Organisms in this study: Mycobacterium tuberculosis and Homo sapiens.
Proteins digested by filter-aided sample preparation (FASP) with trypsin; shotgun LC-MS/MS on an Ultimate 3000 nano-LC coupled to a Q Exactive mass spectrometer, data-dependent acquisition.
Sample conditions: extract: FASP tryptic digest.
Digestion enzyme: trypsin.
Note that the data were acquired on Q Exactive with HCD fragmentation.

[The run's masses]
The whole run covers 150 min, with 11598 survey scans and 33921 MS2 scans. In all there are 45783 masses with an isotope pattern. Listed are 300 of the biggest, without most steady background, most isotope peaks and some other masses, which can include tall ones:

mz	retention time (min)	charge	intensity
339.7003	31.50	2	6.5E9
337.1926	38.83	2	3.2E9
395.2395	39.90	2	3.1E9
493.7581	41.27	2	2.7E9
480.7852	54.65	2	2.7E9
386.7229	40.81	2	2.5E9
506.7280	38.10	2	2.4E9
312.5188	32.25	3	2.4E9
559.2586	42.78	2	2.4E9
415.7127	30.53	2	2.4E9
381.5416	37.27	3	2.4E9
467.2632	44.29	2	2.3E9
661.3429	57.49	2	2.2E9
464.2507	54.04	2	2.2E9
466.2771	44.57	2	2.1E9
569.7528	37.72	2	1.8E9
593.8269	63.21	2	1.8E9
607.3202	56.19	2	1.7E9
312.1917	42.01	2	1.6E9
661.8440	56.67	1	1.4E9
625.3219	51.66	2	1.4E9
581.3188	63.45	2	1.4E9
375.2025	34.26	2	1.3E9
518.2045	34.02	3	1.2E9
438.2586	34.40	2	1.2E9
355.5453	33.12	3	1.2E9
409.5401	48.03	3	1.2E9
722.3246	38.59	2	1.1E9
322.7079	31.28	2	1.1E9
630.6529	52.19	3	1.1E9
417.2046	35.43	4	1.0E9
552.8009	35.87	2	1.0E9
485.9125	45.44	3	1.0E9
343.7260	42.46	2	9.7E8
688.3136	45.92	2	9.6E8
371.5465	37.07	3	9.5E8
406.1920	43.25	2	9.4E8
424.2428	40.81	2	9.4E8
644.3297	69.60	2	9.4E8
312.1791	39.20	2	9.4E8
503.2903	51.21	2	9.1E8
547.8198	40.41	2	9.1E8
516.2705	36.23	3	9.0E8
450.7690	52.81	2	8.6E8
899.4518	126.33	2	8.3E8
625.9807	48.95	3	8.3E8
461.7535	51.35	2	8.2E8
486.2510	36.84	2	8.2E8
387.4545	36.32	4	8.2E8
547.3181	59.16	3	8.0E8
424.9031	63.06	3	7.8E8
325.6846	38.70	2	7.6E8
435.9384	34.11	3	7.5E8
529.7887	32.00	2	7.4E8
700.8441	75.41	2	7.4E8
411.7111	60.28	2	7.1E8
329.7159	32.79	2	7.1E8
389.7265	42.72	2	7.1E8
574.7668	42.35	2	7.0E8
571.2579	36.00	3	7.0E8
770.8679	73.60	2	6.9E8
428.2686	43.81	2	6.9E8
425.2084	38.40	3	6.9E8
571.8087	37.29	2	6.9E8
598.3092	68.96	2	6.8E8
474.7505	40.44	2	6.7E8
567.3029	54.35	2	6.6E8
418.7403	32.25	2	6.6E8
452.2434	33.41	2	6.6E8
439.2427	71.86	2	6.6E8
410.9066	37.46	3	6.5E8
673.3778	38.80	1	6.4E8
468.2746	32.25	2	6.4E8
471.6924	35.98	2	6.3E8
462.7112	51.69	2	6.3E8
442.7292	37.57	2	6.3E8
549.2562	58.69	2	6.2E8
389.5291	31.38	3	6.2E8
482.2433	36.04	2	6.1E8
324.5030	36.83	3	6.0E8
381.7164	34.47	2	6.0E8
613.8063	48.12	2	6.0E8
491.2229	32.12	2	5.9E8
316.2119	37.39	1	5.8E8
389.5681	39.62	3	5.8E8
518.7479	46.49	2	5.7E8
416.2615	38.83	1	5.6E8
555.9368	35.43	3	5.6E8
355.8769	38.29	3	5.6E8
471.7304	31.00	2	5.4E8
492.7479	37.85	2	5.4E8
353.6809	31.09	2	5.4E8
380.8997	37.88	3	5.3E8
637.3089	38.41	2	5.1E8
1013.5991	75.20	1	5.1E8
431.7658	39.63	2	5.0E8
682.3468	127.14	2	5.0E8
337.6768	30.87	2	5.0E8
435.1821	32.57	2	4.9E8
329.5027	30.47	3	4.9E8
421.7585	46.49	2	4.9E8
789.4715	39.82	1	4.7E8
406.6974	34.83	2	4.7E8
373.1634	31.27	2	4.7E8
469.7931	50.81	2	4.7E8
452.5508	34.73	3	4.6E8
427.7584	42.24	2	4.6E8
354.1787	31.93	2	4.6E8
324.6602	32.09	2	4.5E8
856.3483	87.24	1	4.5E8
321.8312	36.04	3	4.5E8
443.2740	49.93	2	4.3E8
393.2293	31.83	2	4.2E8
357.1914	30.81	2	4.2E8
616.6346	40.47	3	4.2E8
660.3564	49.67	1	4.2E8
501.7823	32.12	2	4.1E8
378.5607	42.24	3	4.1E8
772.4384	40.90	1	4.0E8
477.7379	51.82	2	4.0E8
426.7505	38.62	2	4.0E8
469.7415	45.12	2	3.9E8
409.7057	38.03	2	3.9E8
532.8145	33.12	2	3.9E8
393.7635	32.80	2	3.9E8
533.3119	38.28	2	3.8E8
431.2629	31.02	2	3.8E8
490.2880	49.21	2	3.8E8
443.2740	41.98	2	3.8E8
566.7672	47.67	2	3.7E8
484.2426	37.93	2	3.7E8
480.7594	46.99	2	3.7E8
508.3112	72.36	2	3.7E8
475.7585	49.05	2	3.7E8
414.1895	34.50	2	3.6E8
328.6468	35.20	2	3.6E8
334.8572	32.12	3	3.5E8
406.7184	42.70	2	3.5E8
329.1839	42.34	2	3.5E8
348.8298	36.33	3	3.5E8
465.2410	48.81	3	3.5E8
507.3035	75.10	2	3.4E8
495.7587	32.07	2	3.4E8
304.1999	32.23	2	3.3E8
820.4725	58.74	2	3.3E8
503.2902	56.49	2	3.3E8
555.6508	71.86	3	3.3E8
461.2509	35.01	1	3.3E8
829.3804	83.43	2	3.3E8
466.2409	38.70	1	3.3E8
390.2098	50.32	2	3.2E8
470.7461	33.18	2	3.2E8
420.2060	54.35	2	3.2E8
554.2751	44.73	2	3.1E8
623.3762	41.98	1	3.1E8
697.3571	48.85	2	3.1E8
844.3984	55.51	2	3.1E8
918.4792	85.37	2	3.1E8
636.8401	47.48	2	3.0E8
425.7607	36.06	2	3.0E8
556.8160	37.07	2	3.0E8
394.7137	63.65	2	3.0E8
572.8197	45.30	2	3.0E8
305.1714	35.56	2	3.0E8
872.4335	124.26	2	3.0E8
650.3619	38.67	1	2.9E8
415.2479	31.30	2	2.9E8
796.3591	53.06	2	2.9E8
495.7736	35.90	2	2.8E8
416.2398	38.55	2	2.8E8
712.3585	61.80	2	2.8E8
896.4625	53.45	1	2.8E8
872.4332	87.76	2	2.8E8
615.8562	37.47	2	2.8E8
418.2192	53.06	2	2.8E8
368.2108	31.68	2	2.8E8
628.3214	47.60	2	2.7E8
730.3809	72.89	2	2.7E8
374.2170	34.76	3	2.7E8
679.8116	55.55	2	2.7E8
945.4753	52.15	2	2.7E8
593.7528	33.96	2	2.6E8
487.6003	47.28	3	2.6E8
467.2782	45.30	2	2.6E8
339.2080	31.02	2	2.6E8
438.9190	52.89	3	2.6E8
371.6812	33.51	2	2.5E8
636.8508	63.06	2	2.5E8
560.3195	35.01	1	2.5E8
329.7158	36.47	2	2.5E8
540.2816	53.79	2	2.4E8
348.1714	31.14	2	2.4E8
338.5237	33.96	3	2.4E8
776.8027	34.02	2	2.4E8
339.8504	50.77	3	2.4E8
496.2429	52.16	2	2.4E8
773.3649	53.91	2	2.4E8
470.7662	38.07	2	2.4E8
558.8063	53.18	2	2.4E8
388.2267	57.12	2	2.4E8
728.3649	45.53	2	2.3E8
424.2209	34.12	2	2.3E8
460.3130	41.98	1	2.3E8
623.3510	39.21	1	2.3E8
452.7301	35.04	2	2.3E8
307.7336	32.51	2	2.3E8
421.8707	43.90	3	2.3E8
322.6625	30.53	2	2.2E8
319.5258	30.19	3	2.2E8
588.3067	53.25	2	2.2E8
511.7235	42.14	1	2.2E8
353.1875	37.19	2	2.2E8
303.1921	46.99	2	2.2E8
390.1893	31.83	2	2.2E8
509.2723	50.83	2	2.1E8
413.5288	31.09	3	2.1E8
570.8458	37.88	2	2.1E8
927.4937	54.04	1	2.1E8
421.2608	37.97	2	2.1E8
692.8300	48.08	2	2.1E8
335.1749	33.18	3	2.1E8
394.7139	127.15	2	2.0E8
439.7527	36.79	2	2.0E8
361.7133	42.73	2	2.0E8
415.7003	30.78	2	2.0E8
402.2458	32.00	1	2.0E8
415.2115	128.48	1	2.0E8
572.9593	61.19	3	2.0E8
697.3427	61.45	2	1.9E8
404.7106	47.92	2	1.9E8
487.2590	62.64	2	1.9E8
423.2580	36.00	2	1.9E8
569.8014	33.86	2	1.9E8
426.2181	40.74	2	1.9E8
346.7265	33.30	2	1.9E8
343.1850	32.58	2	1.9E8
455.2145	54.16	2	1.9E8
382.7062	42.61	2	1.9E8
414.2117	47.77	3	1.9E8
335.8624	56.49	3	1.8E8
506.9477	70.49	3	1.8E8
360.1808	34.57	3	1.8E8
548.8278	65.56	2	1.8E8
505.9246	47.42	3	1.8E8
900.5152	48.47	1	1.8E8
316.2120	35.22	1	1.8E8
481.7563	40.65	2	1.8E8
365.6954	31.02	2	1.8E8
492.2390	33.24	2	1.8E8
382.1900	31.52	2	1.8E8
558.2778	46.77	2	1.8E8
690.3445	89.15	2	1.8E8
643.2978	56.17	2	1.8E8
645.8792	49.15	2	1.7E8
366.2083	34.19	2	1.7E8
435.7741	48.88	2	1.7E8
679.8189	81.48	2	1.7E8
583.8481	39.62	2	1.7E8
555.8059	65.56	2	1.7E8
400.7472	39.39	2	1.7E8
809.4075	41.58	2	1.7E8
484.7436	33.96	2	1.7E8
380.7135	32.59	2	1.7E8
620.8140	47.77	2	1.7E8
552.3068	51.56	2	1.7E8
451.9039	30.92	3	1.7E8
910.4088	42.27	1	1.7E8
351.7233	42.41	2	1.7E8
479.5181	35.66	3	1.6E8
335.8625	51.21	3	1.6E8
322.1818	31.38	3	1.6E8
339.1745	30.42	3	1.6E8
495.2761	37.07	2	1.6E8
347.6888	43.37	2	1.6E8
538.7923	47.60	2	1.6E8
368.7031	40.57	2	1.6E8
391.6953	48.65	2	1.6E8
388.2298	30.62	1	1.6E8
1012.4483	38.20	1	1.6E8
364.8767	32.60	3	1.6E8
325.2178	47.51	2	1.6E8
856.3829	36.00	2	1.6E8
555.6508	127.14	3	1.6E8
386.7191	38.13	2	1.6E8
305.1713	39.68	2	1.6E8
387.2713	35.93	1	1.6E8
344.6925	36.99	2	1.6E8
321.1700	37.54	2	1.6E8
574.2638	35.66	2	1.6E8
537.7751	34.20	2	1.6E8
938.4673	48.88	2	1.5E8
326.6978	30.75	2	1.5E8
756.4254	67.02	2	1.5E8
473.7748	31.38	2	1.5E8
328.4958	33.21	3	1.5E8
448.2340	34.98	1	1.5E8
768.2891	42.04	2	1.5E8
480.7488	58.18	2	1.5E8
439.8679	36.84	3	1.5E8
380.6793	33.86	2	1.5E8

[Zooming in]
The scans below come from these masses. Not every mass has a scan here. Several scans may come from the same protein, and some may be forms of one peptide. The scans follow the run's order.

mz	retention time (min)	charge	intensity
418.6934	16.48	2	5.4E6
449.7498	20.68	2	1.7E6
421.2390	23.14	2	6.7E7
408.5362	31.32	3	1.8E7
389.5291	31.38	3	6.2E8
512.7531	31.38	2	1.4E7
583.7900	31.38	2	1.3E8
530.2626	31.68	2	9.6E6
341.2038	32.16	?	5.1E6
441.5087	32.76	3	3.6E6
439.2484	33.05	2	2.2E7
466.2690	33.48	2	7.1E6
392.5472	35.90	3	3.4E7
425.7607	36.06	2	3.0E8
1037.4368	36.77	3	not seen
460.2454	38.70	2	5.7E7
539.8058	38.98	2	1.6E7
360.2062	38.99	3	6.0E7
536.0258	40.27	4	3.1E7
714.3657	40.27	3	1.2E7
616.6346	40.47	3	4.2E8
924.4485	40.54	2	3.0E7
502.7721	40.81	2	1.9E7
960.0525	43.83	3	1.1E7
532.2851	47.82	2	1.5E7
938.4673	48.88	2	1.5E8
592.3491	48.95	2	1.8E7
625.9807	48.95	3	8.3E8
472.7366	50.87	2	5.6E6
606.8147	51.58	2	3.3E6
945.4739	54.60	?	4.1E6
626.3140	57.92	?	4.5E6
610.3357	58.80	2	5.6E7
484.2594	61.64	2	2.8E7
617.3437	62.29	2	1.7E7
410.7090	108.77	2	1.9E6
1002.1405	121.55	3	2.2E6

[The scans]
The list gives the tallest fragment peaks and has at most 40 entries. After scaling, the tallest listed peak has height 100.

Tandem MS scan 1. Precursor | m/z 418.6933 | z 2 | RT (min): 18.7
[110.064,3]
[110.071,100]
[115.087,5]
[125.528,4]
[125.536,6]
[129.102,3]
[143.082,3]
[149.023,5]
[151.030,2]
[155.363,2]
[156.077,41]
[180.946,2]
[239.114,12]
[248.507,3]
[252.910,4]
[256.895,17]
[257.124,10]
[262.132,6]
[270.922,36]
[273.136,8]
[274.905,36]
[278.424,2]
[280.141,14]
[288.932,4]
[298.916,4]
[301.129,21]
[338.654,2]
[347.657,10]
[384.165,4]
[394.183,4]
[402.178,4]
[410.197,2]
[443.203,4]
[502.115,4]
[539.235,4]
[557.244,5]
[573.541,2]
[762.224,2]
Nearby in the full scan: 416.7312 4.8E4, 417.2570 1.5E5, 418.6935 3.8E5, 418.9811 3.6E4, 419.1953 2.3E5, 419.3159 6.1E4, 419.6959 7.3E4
Putative peptide: AAHYHTH
Confidence: 98%
From: Protein S100-A12 (S100A12, P80511)
Peak assignments: 156.077 y1 | 257.124 y2 | 394.183 y3 | 557.244 y4 | 347.657 y5 2+ | 143.082 b2 | 280.141 b3 | 443.203 b4 | 239.114 y2-H2O | 539.235 y4-H2O | 338.654 y5-H2O 2+ | 262.132 b3-H2O | 115.087 a2 | 273.136 int(HY-CO) | 301.129 int(HY) | 384.165 int(YHT-H2O) | 402.178 int(YHT) | 110.071 imm(H)

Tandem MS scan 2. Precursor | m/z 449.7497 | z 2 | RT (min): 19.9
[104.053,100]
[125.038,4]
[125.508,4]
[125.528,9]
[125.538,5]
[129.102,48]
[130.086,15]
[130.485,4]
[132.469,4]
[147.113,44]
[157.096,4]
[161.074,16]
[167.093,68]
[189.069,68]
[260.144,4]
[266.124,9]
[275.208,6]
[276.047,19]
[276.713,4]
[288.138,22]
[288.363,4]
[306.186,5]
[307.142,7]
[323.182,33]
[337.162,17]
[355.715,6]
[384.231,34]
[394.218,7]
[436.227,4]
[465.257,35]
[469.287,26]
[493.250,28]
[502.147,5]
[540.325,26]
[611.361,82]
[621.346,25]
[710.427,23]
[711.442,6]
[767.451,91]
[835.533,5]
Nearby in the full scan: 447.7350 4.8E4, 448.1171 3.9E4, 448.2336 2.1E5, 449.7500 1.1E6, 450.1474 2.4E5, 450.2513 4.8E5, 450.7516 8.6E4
Putative peptide: MGVAAH[+57.0215]KK
Confidence: 75%
From: Protein S100-A8 (S100A8, P05109), if the peptide is right
Peak assignments: 147.113 y1 | 275.208 y2 | 469.287 y3 | 540.325 y4 | 611.361 y5 | 306.186 y5 2+ | 710.427 y6 | 355.715 y6 2+ | 767.451 y7 | 384.231 y7 2+ | 189.069 b2 | 288.138 b3 | 129.102 y1-H2O | 130.086 y1-NH3 | 161.074 a2 | 260.144 a3 | 157.096 int(GV) | 266.124 int(AH[+57.0215]) | 323.182 int(H[+57.0215]K) | 337.162 int(AAH[+57.0215]) | 394.218 int(AH[+57.0215]K) | 436.227 int(VAAH[+57.0215]) | 465.257 int(AAH[+57.0215]K) | 104.053 imm(M)

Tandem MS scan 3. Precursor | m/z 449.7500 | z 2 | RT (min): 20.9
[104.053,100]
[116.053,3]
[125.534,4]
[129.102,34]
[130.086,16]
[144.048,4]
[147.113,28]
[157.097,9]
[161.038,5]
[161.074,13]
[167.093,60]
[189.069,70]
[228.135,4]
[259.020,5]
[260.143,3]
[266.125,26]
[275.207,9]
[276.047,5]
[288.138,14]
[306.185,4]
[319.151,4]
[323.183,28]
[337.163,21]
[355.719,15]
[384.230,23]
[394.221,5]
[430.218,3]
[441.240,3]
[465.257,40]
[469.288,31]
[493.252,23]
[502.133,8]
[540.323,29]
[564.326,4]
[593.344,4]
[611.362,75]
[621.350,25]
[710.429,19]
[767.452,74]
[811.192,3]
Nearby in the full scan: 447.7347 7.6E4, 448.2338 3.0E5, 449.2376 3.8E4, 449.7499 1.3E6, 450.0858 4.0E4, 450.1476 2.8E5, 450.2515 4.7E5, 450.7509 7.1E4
Putative peptide: MGVAAH[+57.0215]KK
Confidence: 75%
From: Protein S100-A8 (S100A8, P05109), if the peptide is right
Peak assignments: 147.113 y1 | 275.207 y2 | 469.288 y3 | 540.323 y4 | 611.362 y5 | 306.185 y5 2+ | 710.429 y6 | 355.719 y6 2+ | 767.452 y7 | 384.230 y7 2+ | 189.069 b2 | 288.138 b3 | 129.102 y1-H2O | 130.086 y1-NH3 | 161.074 a2 | 260.143 a3 | 441.240 precursor-NH3 2+ | 157.097 int(GV) | 228.135 int(GVA) | 266.125 int(AH[+57.0215]) | 323.183 int(H[+57.0215]K) | 337.163 int(AAH[+57.0215]) | 394.221 int(AH[+57.0215]K) | 465.257 int(AAH[+57.0215]K) | 104.053 imm(M)

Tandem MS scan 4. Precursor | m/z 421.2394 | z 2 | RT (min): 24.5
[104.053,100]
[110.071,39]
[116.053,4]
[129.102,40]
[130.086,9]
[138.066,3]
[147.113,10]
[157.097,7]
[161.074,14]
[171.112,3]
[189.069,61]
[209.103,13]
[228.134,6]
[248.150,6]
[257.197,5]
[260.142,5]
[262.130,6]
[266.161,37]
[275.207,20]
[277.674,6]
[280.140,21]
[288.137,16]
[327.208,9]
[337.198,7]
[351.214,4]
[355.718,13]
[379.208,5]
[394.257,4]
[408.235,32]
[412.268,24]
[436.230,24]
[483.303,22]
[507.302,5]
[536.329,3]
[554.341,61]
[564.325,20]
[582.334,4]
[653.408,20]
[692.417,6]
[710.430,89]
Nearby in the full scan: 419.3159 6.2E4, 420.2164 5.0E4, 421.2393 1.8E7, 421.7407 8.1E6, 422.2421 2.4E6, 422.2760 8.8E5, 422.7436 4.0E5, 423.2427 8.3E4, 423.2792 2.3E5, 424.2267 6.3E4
Putative peptide: MGVAAHKK
Confidence: 99%
From: Protein S100-A8 (S100A8, P05109)
Peak assignments: 147.113 y1 | 275.207 y2 | 412.268 y3 | 483.303 y4 | 554.341 y5 | 277.674 y5 2+ | 653.408 y6 | 327.208 y6 2+ | 710.430 y7 | 355.718 y7 2+ | 189.069 b2 | 288.137 b3 | 129.102 y1-H2O | 130.086 y1-NH3 | 257.197 y2-H2O | 394.257 y3-H2O | 161.074 a2 | 260.142 a3 | 157.097 int(GV) | 171.112 int(VA) | 209.103 int(AH) | 228.134 int(GVA) | 266.161 int(HK) | 280.140 int(AAH) | 337.198 int(AHK) | 379.208 int(VAAH) | 408.235 int(AAHK) | 104.053 imm(M) | 110.071 imm(H)

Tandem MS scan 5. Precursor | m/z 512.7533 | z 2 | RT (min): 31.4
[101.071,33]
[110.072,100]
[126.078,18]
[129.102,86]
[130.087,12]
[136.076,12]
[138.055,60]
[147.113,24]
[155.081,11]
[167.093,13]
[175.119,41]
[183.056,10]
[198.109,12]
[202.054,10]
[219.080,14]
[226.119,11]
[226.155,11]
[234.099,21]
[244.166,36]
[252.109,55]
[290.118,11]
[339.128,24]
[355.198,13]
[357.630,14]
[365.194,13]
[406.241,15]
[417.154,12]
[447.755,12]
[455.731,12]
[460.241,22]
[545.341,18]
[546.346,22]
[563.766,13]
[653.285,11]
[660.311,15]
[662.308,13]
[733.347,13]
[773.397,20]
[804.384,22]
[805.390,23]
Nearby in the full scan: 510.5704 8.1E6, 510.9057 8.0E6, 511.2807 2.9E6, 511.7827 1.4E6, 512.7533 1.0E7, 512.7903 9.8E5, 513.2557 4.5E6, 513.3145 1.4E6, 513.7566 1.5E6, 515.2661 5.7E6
Putative peptide: GGHLC[+57.0215]QQPK
Confidence: 99%
From: Mucin-5B (MUC5B, Q9HC84)
Peak assignments: 147.113 y1 | 244.166 y2 | 660.311 y5 | 773.397 y6 | 455.731 y7 2+ | 252.109 b3 | 365.194 b4 | 653.285 b6 | 129.102 y1-H2O | 130.087 y1-NH3 | 226.155 y2-H2O | 355.198 y3-NH3 | 234.099 b3-H2O | 417.154 int(C[+57.0215]QQ) | 101.071 imm(Q) | 110.072 imm(H)

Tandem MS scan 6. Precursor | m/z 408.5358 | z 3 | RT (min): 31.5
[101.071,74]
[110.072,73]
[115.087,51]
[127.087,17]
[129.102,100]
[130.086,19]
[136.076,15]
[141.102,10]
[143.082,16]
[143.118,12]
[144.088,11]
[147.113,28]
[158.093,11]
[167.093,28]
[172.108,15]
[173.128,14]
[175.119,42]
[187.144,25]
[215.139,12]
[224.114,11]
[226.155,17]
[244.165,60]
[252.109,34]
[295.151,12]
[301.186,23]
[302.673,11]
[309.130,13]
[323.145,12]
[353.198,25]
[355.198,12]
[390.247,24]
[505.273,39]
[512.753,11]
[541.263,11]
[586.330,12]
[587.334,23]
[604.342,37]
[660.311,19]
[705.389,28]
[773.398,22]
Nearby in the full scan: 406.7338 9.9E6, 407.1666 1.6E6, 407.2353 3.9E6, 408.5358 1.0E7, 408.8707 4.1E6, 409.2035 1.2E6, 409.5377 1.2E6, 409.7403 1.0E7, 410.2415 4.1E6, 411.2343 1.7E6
Putative peptide: not identified

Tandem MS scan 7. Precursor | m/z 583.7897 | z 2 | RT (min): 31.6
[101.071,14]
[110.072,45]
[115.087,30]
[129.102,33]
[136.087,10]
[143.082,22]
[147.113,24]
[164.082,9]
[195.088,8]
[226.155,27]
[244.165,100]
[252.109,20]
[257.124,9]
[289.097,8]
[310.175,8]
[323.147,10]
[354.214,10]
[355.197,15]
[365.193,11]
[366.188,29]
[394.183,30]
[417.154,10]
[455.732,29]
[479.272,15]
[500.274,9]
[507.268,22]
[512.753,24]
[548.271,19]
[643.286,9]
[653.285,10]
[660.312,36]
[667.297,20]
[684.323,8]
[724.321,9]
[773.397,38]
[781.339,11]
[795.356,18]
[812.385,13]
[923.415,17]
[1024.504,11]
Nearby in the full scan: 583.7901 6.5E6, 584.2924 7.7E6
Relative to scan 5, the neutral mass is about 142.07 Da heavier. The two peak together, so the shorter may have broken off the longer in the ion source. Recurring here: scan 5's y1, y2, y5, y6 and y7 2+. Moved by the same mass: scan 5's b3 to 394.183 (b5 here), b4 to 507.268 (b6 here), b6 to 795.356 (b8 here).
Putative peptide: AAGGHLC[+57.0215]QQPK
Confidence: 99%
From: Mucin-5B (MUC5B, Q9HC84)
Peak assignments: 147.113 y1 | 244.165 y2 | 660.312 y5 | 773.397 y6 | 455.732 y7 2+ | 1024.504 y9 | 512.753 y9 2+ | 548.271 y10 2+ | 143.082 b2 | 257.124 b4 | 394.183 b5 | 507.268 b6 | 667.297 b7 | 795.356 b8 | 923.415 b9 | 129.102 y1-H2O | 226.155 y2-H2O | 354.214 y3-H2O | 355.197 y3-NH3 | 643.286 y5-NH3 | 115.087 a2 | 366.188 a5 | 479.272 a6 | 195.088 int(GH) | 252.109 int(GGH) | 289.097 int(C[+57.0215]Q) | 323.147 int(AGGH) | 365.193 int(GGHL) | 417.154 int(C[+57.0215]QQ) | 101.071 imm(Q) | 110.072 imm(H)

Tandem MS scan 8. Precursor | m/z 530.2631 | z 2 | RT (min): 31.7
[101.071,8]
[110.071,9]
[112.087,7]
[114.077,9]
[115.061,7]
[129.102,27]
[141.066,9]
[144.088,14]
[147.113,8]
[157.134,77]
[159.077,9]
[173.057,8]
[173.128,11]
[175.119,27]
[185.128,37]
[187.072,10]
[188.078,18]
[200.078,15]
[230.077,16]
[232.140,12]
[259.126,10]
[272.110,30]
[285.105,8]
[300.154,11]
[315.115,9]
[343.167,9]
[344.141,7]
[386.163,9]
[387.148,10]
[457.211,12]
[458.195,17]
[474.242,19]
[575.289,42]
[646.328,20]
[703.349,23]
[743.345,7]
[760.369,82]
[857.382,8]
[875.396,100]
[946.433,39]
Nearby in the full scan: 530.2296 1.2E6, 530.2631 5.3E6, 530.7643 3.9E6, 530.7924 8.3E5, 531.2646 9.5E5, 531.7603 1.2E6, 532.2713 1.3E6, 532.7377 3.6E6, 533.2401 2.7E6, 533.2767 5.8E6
Putative peptide: LADGGATNQGR
Confidence: 99%
From: Galectin-3-binding protein (LGALS3BP, Q08380)
Peak assignments: 175.119 y1 | 232.140 y2 | 474.242 y4 | 575.289 y5 | 646.328 y6 | 703.349 y7 | 760.369 y8 | 875.396 y9 | 946.433 y10 | 185.128 b2 | 300.154 b3 | 457.211 y4-NH3 | 743.345 y8-NH3 | 857.382 y9-H2O | 157.134 a2 | 159.077 int(AD-CO) | 173.057 int(DG) | 187.072 int(AD) | 230.077 int(DGG) | 101.071 imm(Q) | 112.087 imm(R-NH3)

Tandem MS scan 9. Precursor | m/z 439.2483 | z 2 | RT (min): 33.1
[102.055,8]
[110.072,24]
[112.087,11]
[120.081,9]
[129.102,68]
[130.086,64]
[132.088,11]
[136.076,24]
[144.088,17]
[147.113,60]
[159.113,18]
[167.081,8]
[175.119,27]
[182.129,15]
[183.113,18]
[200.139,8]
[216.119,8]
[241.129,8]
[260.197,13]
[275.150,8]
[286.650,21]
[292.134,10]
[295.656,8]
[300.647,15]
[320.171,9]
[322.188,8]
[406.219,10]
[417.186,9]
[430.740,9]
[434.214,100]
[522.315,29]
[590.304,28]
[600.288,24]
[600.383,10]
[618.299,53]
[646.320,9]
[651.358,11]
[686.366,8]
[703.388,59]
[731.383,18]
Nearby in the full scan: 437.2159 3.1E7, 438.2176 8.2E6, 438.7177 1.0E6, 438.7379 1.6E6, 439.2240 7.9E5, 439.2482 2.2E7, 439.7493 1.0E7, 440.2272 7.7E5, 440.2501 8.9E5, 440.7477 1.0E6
Putative peptide: YRNPSLK
Confidence: 98%
From: CDK-activating kinase assembly factor MAT1 (MNAT1, P51948)
Peak assignments: 147.113 y1 | 260.197 y2 | 320.171 b2 | 434.214 b3 | 618.299 b5 | 731.383 b6 | 129.102 y1-H2O | 130.086 y1-NH3 | 417.186 b3-NH3 | 600.288 b5-H2O | 300.647 b5-H2O 2+ | 406.219 a3 | 590.304 a5 | 703.388 a6 | 112.087 imm(R-NH3) | 136.076 imm(Y)

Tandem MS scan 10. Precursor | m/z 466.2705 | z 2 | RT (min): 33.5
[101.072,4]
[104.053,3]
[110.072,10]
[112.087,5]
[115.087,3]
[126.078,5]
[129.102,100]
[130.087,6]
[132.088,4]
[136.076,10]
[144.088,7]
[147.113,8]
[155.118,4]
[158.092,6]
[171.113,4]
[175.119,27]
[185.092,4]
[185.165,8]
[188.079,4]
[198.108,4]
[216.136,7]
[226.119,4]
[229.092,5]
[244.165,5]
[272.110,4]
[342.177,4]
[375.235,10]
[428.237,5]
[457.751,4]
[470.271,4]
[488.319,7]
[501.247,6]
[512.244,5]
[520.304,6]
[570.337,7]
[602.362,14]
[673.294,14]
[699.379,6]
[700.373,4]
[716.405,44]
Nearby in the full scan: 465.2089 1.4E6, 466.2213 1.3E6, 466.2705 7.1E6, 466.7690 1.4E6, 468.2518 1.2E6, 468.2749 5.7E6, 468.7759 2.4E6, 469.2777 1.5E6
Putative peptide: KSNTIVNR
Confidence: 60%
From: Synaptonemal complex protein 2 (SYCP2, Q9BX26), if the peptide is right
Peak assignments: 175.119 y1 | 602.362 y5 | 716.405 y6 | 216.136 b2 | 158.092 y1-NH3 | 699.379 y6-NH3 | 457.751 precursor-NH3 2+ | 112.087 imm(R-NH3)

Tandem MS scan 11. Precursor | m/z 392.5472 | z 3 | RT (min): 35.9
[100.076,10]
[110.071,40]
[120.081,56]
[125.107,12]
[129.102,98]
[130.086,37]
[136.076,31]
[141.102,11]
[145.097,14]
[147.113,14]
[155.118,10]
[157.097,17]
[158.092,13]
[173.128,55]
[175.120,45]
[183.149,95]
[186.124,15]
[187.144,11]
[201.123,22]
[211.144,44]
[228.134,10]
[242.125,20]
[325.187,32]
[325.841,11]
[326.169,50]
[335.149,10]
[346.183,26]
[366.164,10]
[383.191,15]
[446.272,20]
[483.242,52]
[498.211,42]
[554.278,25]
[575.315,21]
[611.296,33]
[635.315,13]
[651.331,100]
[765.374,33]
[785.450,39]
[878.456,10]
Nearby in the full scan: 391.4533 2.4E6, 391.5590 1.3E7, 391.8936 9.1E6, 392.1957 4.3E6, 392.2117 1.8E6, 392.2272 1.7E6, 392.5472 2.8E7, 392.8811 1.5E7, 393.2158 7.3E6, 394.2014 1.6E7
Putative peptide: LSPLNPAHNGR
Confidence: 99%
From: Mucin-5B (MUC5B, Q9HC84)
Peak assignments: 175.120 y1 | 346.183 y3 | 483.242 y4 | 242.125 y4 2+ | 554.278 y5 | 651.331 y6 | 326.169 y6 2+ | 765.374 y7 | 383.191 y7 2+ | 878.456 y8 | 325.841 y9 3+ | 201.123 b2 | 158.092 y1-NH3 | 173.128 a2 | 183.149 int(PL-CO) | 211.144 int(PL) | 228.134 int(LN) | 325.187 int(PLN) | 110.071 imm(H)

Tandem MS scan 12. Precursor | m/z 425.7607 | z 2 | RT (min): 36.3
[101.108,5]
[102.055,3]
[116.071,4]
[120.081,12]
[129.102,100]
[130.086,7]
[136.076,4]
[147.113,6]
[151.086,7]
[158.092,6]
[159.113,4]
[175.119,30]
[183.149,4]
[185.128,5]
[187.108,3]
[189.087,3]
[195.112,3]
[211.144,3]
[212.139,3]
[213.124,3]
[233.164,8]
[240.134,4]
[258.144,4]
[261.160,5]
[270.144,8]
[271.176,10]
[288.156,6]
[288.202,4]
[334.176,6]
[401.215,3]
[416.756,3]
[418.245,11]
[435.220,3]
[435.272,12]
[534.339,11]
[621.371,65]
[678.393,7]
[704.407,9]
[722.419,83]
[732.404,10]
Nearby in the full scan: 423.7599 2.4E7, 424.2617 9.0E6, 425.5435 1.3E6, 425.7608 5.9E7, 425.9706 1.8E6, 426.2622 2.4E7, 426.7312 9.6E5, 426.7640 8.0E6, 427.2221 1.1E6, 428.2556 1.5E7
Putative peptide: KTSVFIR
Confidence: 99%
From: Mucin-5B (MUC5B, Q9HC84)
Peak assignments: 175.119 y1 | 288.202 y2 | 435.272 y3 | 534.339 y4 | 621.371 y5 | 722.419 y6 | 158.092 y1-NH3 | 271.176 y2-NH3 | 418.245 y3-NH3 | 704.407 y6-H2O | 212.139 b2-H2O | 213.124 b2-NH3 | 101.108 a1 | 416.756 precursor-H2O 2+ | 159.113 int(SV-CO) | 187.108 int(SV) | 189.087 int(TS) | 233.164 int(FI-CO) | 261.160 int(FI) | 270.144 int(TSV-H2O) | 288.156 int(TSV) | 334.176 int(SVF) | 435.220 int(TSVF) | 120.081 imm(F)

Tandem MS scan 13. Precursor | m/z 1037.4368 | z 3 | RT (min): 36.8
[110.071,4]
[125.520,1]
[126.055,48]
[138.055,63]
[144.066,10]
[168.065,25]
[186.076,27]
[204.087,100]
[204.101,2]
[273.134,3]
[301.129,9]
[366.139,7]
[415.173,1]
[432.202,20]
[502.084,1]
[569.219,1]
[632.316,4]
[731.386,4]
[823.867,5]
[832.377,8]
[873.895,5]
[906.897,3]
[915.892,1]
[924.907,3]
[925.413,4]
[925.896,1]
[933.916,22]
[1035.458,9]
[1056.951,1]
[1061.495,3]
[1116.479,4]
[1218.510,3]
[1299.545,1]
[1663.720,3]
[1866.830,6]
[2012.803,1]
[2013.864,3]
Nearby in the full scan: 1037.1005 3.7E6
Putative peptide: HYTNSSQDVTVPC[+57.0215]R, glycosylated (about 1445 Da of glycan, composition uncertain), taking the precursor as the M+2 isotope peak
Confidence: 90%
From: Immunoglobulin alpha-2 heavy chain (P0DOX2) (or a close relative)
Peak assignments: 432.202 y3 | 632.316 y5 | 731.386 y6 | 1061.495 y9 | 301.129 b2 | 415.173 y3-NH3 | 273.134 a2 | 138.055 HexNAc fragment oxonium | 144.066 HexNAc fragment oxonium | 168.065 HexNAc-2H2O oxonium | 186.076 HexNAc-H2O oxonium | 204.087 HexNAc oxonium | 366.139 HexHexNAc oxonium | 832.377 Y0 2+ | 933.916 Y1 2+ | 1035.458 Y2 2+ | 1866.830 Y1 | 110.071 imm(H)

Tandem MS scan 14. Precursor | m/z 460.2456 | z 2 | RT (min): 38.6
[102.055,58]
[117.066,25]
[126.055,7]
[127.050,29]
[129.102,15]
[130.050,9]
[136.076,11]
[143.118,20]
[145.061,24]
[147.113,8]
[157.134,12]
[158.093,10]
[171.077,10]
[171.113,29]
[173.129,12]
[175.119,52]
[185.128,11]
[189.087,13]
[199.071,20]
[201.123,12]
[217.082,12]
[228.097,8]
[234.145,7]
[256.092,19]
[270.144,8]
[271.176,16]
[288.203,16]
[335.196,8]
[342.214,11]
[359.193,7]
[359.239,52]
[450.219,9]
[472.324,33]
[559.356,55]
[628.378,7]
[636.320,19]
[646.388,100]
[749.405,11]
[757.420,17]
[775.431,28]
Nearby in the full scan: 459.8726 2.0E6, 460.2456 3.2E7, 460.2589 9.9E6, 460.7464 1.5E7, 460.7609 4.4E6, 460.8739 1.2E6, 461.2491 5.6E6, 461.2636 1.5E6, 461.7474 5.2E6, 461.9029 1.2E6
Putative peptide: GSESSLALR
Confidence: 99%
From: Scavenger receptor cysteine-rich domain-containing protein DMBT1 (DMBT1, Q9UGM3)
Peak assignments: 175.119 y1 | 288.203 y2 | 359.239 y3 | 472.324 y4 | 559.356 y5 | 646.388 y6 | 775.431 y7 | 145.061 b2 | 158.093 y1-NH3 | 271.176 y2-NH3 | 342.214 y3-NH3 | 628.378 y6-H2O | 757.420 y7-H2O | 127.050 b2-H2O | 256.092 b3-H2O | 117.066 a2 | 157.134 int(LA-CO) | 173.129 int(SL-CO) | 185.128 int(LA) | 189.087 int(SE-CO) | 199.071 int(SE-H2O) | 201.123 int(SL) | 217.082 int(SE) | 359.193 int(SSLA) | 102.055 imm(E)

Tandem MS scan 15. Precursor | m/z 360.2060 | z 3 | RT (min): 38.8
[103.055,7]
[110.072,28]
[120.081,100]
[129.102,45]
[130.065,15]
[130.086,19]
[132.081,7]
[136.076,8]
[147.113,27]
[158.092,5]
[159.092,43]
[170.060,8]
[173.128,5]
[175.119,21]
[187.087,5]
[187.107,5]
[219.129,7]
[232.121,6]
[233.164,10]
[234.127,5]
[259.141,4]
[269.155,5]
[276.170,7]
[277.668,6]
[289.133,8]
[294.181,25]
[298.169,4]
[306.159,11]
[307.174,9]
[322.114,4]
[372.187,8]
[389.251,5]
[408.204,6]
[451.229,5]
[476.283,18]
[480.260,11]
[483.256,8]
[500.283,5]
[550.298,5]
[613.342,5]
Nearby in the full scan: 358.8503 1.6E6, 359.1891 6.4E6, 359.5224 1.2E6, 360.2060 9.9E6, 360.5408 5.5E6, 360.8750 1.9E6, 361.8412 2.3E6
Putative peptide: KKGADVWFK
Confidence: 99%
From: Protein S100-A8 (S100A8, P05109)
Peak assignments: 147.113 y1 | 294.181 y2 | 480.260 y3 | 129.102 b2 2+ | 500.283 b5 | 130.086 y1-NH3 | 276.170 y2-H2O | 232.121 y3-NH3 2+ | 483.256 b5-NH3 | 372.187 int(KGAD) | 120.081 imm(F) | 159.092 imm(W)

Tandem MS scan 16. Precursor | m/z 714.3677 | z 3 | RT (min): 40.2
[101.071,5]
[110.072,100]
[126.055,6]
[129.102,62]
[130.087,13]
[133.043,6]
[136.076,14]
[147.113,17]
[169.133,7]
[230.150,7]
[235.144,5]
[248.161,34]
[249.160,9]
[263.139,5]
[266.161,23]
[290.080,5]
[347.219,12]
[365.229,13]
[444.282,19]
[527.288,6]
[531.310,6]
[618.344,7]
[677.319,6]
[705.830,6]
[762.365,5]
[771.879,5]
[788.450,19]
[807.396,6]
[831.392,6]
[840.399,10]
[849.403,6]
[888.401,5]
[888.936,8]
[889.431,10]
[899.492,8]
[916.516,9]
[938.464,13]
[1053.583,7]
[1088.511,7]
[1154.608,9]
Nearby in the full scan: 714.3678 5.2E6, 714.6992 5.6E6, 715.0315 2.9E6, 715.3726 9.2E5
Putative peptide: HKVYAC[+57.0215]EVTHQGLSSPVTK
Confidence: 99%
From: Immunoglobulin kappa light chain (P0DOX7) (or a close relative)
Peak assignments: 147.113 y1 | 248.161 y2 | 444.282 y4 | 531.310 y5 | 618.344 y6 | 788.450 y8 | 916.516 y9 | 1053.583 y10 | 527.288 y10 2+ | 1154.608 y11 | 771.879 y14 2+ | 807.396 y15 2+ | 888.936 y16 2+ | 938.464 y17 2+ | 266.161 b2 | 365.229 b3 | 888.401 b7 | 1088.511 b9 | 677.319 b11 2+ | 705.830 b12 2+ | 762.365 b13 2+ | 849.403 b15 2+ | 129.102 y1-H2O | 130.087 y1-NH3 | 230.150 y2-H2O | 899.492 y9-NH3 | 347.219 b3-H2O | 840.399 b15-H2O 2+ | 889.431 b16-NH3 2+ | 235.144 int(VY-CO) | 263.139 int(VY) | 290.080 int(C[+57.0215]E) | 101.071 imm(Q) | 110.072 imm(H) | 133.043 imm(C(cam)) | 136.076 imm(Y)

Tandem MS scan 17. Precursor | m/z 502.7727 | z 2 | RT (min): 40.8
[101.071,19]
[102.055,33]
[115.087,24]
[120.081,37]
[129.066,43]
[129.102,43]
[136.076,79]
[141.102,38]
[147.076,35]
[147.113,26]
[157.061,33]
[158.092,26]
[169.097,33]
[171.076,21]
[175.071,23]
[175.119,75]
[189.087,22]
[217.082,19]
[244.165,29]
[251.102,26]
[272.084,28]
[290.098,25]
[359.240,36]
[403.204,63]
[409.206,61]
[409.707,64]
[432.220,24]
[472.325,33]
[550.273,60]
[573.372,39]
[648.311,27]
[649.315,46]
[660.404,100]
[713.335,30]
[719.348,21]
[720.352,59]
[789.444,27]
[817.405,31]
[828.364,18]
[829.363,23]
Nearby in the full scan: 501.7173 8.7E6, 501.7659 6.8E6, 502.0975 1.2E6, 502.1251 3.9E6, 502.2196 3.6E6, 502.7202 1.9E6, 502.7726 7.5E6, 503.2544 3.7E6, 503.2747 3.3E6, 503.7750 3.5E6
Putative peptide: AGSESTLALR
Confidence: 99%
From: Scavenger receptor cysteine-rich domain-containing protein DMBT1 (DMBT1, Q9UGM3)
Peak assignments: 175.119 y1 | 359.240 y3 | 472.325 y4 | 573.372 y5 | 660.404 y6 | 789.444 y7 | 129.066 b2 | 158.092 y1-NH3 | 101.071 a2 | 102.055 imm(E)

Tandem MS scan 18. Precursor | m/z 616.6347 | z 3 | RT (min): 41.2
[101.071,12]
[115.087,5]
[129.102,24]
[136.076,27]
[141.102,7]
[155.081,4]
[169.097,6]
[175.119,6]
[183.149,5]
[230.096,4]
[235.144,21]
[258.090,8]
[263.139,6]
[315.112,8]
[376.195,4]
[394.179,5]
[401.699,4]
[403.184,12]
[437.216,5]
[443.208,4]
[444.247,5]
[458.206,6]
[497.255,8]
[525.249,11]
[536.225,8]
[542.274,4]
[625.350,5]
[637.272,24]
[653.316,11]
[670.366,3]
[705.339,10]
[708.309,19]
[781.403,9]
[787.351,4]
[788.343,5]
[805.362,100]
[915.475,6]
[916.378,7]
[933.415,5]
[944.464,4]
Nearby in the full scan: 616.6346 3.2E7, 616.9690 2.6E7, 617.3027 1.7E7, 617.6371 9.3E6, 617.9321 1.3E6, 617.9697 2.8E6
Putative peptide: VYKPC[+57.0215]GPIQPATC[+57.0215]NSR
Confidence: 99%
From: Mucin-5B (MUC5B, Q9HC84)
Peak assignments: 175.119 y1 | 376.195 y3 | 536.225 y4 | 637.272 y5 | 708.309 y6 | 805.362 y7 | 403.184 y7 2+ | 933.415 y8 | 263.139 b2 | 705.339 b6 | 401.699 b7 2+ | 915.475 b8 | 787.351 y7-H2O | 394.179 y7-H2O 2+ | 458.206 y8-H2O 2+ | 235.144 a2 | 141.102 int(PA-CO) | 155.081 int(GP) | 169.097 int(PA) | 230.096 int(PC[+57.0215]-CO) | 258.090 int(PC[+57.0215]) | 315.112 int(PC[+57.0215]G) | 443.208 int(KPC[+57.0215]G) | 525.249 int(PC[+57.0215]GPI) | 101.071 imm(Q) | 136.076 imm(Y)

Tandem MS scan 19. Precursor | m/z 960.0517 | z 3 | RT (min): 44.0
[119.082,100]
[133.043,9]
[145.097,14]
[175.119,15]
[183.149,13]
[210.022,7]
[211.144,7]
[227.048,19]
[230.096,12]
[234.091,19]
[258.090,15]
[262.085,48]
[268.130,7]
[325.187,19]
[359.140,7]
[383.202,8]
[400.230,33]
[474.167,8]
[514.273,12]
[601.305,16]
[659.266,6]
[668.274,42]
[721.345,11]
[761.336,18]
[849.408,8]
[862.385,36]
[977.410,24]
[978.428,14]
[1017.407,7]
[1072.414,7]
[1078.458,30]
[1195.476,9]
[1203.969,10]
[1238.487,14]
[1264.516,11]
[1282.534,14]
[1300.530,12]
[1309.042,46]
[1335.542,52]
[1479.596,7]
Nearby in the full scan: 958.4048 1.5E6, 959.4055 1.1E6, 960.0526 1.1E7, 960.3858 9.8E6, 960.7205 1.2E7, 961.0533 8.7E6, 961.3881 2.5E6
Putative peptide: TC[+57.0215]PLNMQHQEC[+57.0215]GSPC[+57.0215]TDTC[+57.0215]SNPQR
Confidence: 99%
From: Mucin-5B (MUC5B, Q9HC84)
Peak assignments: 175.119 y1 | 400.230 y3 | 514.273 y4 | 601.305 y5 | 761.336 y6 | 862.385 y7 | 977.410 y8 | 1078.458 y9 | 1238.487 y10 | 1335.542 y11 | 668.274 y11 2+ | 1479.596 y13 | 1203.969 y20 2+ | 1309.042 y22 2+ | 262.085 b2 | 359.140 b3 | 383.202 y3-NH3 | 659.266 y11-H2O 2+ | 1072.414 y18-H2O 2+ | 1300.530 y22-NH3 2+ | 234.091 a2 | 183.149 int(PL-CO) | 211.144 int(PL) | 230.096 int(C[+57.0215]P-CO) | 258.090 int(C[+57.0215]P) | 325.187 int(PLN) | 474.167 int(PC[+57.0215]TD) | 721.345 int(PLNMQH) | 133.043 imm(C(cam))

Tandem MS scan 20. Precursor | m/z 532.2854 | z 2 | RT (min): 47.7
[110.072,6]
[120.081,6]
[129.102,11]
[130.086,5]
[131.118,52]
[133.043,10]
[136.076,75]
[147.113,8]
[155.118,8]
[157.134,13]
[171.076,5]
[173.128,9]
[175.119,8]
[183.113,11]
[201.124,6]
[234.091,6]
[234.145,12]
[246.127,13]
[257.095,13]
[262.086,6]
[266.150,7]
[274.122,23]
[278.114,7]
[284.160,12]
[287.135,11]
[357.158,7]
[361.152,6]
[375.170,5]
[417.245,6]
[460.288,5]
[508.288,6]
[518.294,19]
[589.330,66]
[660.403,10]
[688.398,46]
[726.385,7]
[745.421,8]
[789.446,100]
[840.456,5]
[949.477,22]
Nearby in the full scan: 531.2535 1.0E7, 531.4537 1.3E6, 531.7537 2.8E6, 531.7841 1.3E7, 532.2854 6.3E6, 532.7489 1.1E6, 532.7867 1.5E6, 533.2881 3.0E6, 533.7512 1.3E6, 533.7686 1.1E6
Putative peptide: IC[+57.0215]SLVIDSR via the M+1 peak
Confidence: 99%
From: Synaptonemal complex protein 2 (SYCP2, Q9BX26)
Peak assignments: 175.119 y1 | 589.330 y5 | 789.446 y7 | 949.477 y8 | 274.122 b2 | 361.152 b3 | 246.127 a2 | 133.043 imm(C(cam))

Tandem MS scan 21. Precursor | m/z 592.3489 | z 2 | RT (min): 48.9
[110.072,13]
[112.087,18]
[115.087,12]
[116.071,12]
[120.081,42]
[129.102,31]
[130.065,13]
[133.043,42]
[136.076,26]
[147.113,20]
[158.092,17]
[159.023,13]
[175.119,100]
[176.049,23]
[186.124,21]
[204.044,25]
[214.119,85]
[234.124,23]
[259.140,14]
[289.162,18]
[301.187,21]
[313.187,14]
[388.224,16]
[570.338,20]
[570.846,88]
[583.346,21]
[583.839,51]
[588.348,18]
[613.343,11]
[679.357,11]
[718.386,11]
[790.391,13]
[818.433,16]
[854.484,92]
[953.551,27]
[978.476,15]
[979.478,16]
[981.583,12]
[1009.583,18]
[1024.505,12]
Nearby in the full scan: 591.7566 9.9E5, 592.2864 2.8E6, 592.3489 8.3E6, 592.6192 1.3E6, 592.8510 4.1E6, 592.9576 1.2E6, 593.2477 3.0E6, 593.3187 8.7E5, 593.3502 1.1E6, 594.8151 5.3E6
Putative peptide: [+43.0058]-GLVGSRPVVTR
Confidence: 35%
From: Mucin-5B (MUC5B, Q9HC84), if the peptide is right
Peak assignments: 175.119 y1 | 214.119 b2 | 313.187 b3 | 613.343 b6 | 1009.583 b10 | 158.092 y1-NH3 | 259.140 y2-NH3 | 854.484 y8-NH3 | 953.551 y9-NH3 | 186.124 a2 | 981.583 a10 | 583.346 precursor-H2O 2+ | 583.839 precursor-NH3 2+ | 112.087 imm(R-NH3)

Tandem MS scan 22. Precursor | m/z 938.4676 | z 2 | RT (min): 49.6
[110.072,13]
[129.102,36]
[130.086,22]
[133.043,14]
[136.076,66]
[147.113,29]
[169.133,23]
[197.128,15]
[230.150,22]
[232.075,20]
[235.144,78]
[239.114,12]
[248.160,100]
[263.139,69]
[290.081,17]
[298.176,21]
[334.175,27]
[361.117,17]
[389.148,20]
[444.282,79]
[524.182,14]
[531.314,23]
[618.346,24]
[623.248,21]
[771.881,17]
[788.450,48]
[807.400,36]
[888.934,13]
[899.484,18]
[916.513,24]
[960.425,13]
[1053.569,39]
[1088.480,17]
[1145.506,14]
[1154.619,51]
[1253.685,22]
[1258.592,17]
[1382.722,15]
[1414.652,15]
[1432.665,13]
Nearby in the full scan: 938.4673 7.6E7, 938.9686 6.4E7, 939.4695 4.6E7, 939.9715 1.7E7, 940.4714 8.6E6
Relative to scan 16, the neutral mass is about 265.16 Da lighter. Shared peaks include that scan's y6, y8, y9, y10, y11, y14 2+, y15 2+ and y16 2+. Moved by the same mass: scan 16's b7 to 623.248 (b5 here).
Putative peptide: VYAC[+57.0215]EVTHQGLSSPVTK
Confidence: 99%
From: Immunoglobulin kappa light chain (P0DOX7) (or a close relative)
Peak assignments: 147.113 y1 | 248.160 y2 | 444.282 y4 | 531.314 y5 | 618.346 y6 | 788.450 y8 | 916.513 y9 | 1053.569 y10 | 1154.619 y11 | 1253.685 y12 | 1382.722 y13 | 771.881 y14 2+ | 807.400 y15 2+ | 888.934 y16 2+ | 263.139 b2 | 334.175 b3 | 623.248 b5 | 960.425 b8 | 1088.480 b9 | 1145.506 b10 | 1258.592 b11 | 1432.665 b13 | 129.102 y1-H2O | 130.086 y1-NH3 | 230.150 y2-H2O | 899.484 y9-NH3 | 1414.652 b13-H2O | 235.144 a2 | 169.133 int(PV-CO) | 197.128 int(PV) | 232.075 int(AC[+57.0215]) | 239.114 int(TH) | 290.081 int(C[+57.0215]E) | 298.176 int(PVT) | 361.117 int(AC[+57.0215]E) | 389.148 int(C[+57.0215]EV) | 524.182 int(YAC[+57.0215]E) | 110.072 imm(H) | 133.043 imm(C(cam)) | 136.076 imm(Y)

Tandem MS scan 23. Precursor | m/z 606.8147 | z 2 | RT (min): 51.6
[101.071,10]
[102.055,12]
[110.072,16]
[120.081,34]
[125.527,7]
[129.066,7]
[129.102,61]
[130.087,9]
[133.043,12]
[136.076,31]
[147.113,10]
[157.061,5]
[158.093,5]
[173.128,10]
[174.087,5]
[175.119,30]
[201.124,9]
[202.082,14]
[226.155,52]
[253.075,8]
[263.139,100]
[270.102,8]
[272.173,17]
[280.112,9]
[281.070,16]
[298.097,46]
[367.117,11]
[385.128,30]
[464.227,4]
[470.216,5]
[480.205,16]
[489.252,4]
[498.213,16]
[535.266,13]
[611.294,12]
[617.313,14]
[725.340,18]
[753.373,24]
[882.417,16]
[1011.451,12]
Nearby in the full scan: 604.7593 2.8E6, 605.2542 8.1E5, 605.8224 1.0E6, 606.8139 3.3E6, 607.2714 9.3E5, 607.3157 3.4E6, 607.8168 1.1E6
Putative peptide: C[+57.0215]HSIINPKPF
Confidence: 99%
From: Mucin-5B (MUC5B, Q9HC84)
Peak assignments: 263.139 y2 | 298.097 b2 | 385.128 b3 | 498.213 b4 | 611.294 b5 | 725.340 b6 | 367.117 b3-H2O | 480.205 b4-H2O | 133.043 a1 | 270.102 a2 | 470.216 a4 | 173.128 int(SI-CO) | 201.124 int(SI) | 226.155 int(PK) | 110.072 imm(H) | 120.081 imm(F)

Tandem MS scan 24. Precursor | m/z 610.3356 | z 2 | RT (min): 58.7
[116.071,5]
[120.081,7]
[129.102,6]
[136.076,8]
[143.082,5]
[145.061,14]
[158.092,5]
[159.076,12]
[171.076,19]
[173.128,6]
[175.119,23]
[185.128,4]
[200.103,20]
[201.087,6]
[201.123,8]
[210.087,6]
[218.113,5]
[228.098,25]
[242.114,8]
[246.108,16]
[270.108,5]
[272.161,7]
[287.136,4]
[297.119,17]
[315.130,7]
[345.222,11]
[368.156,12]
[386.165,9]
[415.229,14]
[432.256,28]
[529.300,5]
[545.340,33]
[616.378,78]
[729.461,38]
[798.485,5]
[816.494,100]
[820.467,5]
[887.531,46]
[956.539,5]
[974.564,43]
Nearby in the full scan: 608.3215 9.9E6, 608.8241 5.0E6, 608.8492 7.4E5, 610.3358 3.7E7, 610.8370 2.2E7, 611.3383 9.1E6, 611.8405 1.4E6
Putative peptide: SGTSASLAISGLR
Confidence: 99%
From: Immunoglobulin lambda variable 1-47 (IGLV1-47, P01700)
Peak assignments: 175.119 y1 | 345.222 y3 | 432.256 y4 | 545.340 y5 | 616.378 y6 | 729.461 y7 | 816.494 y8 | 887.531 y9 | 974.564 y10 | 145.061 b2 | 246.108 b3 | 158.092 y1-NH3 | 415.229 y4-NH3 | 798.485 y8-H2O | 529.300 y11-H2O 2+ | 228.098 b3-H2O | 315.130 b4-H2O | 386.165 b5-H2O | 218.113 a3 | 159.076 int(GT) | 173.128 int(SL-CO) | 185.128 int(LA) | 201.123 int(SL) | 272.161 int(ASL)

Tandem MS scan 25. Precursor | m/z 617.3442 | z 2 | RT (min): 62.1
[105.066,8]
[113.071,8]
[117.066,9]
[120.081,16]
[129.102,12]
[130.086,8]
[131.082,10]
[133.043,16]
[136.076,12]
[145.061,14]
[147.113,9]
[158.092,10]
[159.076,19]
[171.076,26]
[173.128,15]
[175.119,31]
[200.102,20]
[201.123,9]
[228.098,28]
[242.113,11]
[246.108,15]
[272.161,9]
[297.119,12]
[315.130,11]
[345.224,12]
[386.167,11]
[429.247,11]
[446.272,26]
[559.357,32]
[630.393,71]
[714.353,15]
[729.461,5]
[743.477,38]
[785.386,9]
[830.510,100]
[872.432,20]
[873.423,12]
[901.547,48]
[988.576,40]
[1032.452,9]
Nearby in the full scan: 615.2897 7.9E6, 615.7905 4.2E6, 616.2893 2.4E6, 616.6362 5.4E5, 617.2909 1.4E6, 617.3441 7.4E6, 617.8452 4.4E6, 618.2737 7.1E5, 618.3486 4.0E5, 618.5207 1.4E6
Putative peptide: unassigned

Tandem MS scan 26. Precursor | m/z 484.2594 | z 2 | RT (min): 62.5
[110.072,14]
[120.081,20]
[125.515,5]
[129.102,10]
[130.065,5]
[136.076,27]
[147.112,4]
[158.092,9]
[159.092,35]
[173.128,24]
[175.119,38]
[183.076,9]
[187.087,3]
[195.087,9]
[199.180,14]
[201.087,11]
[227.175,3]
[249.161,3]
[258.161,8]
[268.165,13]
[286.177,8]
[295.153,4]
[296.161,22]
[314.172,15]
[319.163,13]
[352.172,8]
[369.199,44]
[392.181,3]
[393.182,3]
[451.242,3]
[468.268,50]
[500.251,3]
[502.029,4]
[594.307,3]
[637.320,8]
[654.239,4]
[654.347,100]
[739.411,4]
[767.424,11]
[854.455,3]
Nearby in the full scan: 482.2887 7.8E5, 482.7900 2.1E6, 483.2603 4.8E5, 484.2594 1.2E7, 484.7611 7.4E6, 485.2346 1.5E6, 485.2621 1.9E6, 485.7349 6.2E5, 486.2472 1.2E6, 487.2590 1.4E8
Putative peptide: [+42.0106]-ASIWVGHR
Confidence: 99%
From: Annexin A3 (ANXA3, P12429)
Peak assignments: 175.119 y1 | 369.199 y3 | 468.268 y4 | 654.347 y5 | 767.424 y6 | 854.455 y7 | 201.087 b2 | 314.172 b3 | 500.251 b4 | 158.092 y1-NH3 | 295.153 y2-NH3 | 352.172 y3-NH3 | 451.242 y4-NH3 | 637.320 y5-NH3 | 319.163 y5-NH3 2+ | 183.076 b2-H2O | 296.161 b3-H2O | 286.177 a3 | 195.087 int(GH) | 110.072 imm(H) | 159.092 imm(W)

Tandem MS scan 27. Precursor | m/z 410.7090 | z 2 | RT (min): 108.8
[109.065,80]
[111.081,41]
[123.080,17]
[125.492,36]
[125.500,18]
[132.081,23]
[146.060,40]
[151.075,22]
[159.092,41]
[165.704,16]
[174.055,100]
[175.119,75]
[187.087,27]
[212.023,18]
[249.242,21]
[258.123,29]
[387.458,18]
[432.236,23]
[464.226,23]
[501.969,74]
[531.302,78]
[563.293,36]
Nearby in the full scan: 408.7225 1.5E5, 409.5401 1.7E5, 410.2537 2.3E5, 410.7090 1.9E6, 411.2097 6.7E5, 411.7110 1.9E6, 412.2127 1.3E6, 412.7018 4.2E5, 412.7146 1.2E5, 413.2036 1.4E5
Putative peptide: not identified

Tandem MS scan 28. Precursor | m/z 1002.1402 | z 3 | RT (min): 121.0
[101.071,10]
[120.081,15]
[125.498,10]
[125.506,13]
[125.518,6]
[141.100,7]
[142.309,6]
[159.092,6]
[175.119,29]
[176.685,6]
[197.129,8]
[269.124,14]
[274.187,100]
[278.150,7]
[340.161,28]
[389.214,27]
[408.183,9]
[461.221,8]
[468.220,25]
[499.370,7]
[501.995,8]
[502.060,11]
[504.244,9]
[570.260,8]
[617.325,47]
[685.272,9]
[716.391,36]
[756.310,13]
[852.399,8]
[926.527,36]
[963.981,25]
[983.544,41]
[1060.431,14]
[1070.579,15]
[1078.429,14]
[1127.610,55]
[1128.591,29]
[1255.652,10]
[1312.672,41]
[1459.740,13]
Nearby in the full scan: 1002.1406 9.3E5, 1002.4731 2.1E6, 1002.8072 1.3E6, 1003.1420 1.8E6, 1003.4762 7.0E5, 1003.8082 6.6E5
Putative peptide: QLGC[+57.0215]GWAM[+15.9949]SAPGNAQFGQGSGPIVLDDVR
Confidence: 99%
From: Scavenger receptor cysteine-rich domain-containing protein DMBT1 (DMBT1, Q9UGM3)
Peak assignments: 175.119 y1 | 274.187 y2 | 389.214 y3 | 504.244 y4 | 617.325 y5 | 716.391 y6 | 926.527 y8 | 983.544 y9 | 1070.579 y10 | 1127.610 y11 | 1255.652 y12 | 1312.672 y13 | 1459.740 y14 | 963.981 y19 2+ | 1078.429 b10 | 685.272 b6-NH3 | 756.310 b7-NH3 | 1060.431 b10-H2O | 101.071 a1 | 269.124 int(PGN) | 340.161 int(APGN) | 468.220 int(PGNAQ) | 120.081 imm(F) | 159.092 imm(W)

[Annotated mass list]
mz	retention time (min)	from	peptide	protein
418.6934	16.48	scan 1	AAHYHTH	S100A12
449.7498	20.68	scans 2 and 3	MGVAAH[+57.0215]KK (uncertain)	S100A8, if the peptide is right
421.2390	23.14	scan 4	MGVAAHKK	S100A8
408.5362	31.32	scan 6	unassigned	-
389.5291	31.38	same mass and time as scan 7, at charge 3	AAGGHLC[+57.0215]QQPK	MUC5B
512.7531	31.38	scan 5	GGHLC[+57.0215]QQPK	MUC5B
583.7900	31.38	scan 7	AAGGHLC[+57.0215]QQPK	MUC5B
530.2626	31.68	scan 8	LADGGATNQGR	LGALS3BP
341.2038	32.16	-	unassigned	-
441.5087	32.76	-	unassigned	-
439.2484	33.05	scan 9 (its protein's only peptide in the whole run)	YRNPSLK	MNAT1 (rests on one peptide)
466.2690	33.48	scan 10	KSNTIVNR (uncertain)	SYCP2, if the peptide is right
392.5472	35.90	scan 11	LSPLNPAHNGR	MUC5B
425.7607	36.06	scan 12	KTSVFIR	MUC5B
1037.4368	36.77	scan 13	HYTNSSQDVTVPC[+57.0215]R carrying about 1445 Da of N-glycan of unsettled composition, taking the precursor as the M+2 isotope peak	Immunoglobulin alpha-2 heavy chain (P0DOX2) (or a close relative)
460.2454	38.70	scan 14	GSESSLALR	DMBT1
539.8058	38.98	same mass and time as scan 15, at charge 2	KKGADVWFK	S100A8
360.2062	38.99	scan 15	KKGADVWFK	S100A8
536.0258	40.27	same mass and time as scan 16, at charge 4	HKVYAC[+57.0215]EVTHQGLSSPVTK	Immunoglobulin kappa light chain (P0DOX7) (or a close relative)
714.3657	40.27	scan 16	HKVYAC[+57.0215]EVTHQGLSSPVTK	Immunoglobulin kappa light chain (P0DOX7) (or a close relative)
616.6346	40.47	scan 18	VYKPC[+57.0215]GPIQPATC[+57.0215]NSR	MUC5B
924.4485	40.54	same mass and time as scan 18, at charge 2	VYKPC[+57.0215]GPIQPATC[+57.0215]NSR	MUC5B
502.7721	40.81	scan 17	AGSESTLALR	DMBT1
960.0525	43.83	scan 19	TC[+57.0215]PLNMQHQEC[+57.0215]GSPC[+57.0215]TDTC[+57.0215]SNPQR	MUC5B
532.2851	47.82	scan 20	IC[+57.0215]SLVIDSR via the M+1 peak	SYCP2
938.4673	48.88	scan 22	VYAC[+57.0215]EVTHQGLSSPVTK	Immunoglobulin kappa light chain (P0DOX7) (or a close relative)
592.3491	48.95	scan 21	[+43.0058]-GLVGSRPVVTR (only a guess)	MUC5B, if the peptide is right
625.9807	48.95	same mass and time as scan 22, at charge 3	VYAC[+57.0215]EVTHQGLSSPVTK	Immunoglobulin kappa light chain (P0DOX7) (or a close relative)
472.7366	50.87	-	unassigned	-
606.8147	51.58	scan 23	C[+57.0215]HSIINPKPF	MUC5B
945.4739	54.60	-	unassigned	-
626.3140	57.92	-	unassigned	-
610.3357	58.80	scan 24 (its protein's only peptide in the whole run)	SGTSASLAISGLR	IGLV1-47 (rests on one peptide)
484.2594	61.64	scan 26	[+42.0106]-ASIWVGHR	ANXA3
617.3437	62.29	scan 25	unassigned	-
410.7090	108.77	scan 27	unassigned	-
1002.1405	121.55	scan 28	QLGC[+57.0215]GWAM[+15.9949]SAPGNAQFGQGSGPIVLDDVR	DMBT1

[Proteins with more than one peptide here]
- Scans 4 and 15: 2 peptides of Protein S100-A8 (S100A8, P05109). These scans cover residues 48-56 and 78-85 of its 93 residues. Scans 2 and 3 may belong here too.
- Scans 5, 7, 11, 12, 18, 19 and 23: 7 peptides of Mucin-5B (MUC5B, Q9HC84). These scans cover residues 65-75, 328-351, 635-644, 1007-1013, 1535-1545 and 5364-5379 of its 5762 residues. Scan 21 may belong here too.
- Scans 14, 17 and 28: 3 peptides of Scavenger receptor cysteine-rich domain-containing protein DMBT1 (DMBT1, Q9UGM3). These scans cover residues 227-235, 274-302 and 1501-1510 of its 2413 residues.
- Scans 16 and 22: 2 peptides of Immunoglobulin kappa light chain (P0DOX7). These scans cover residues 189-207 of its 214 residues. Each could also come from a close relative.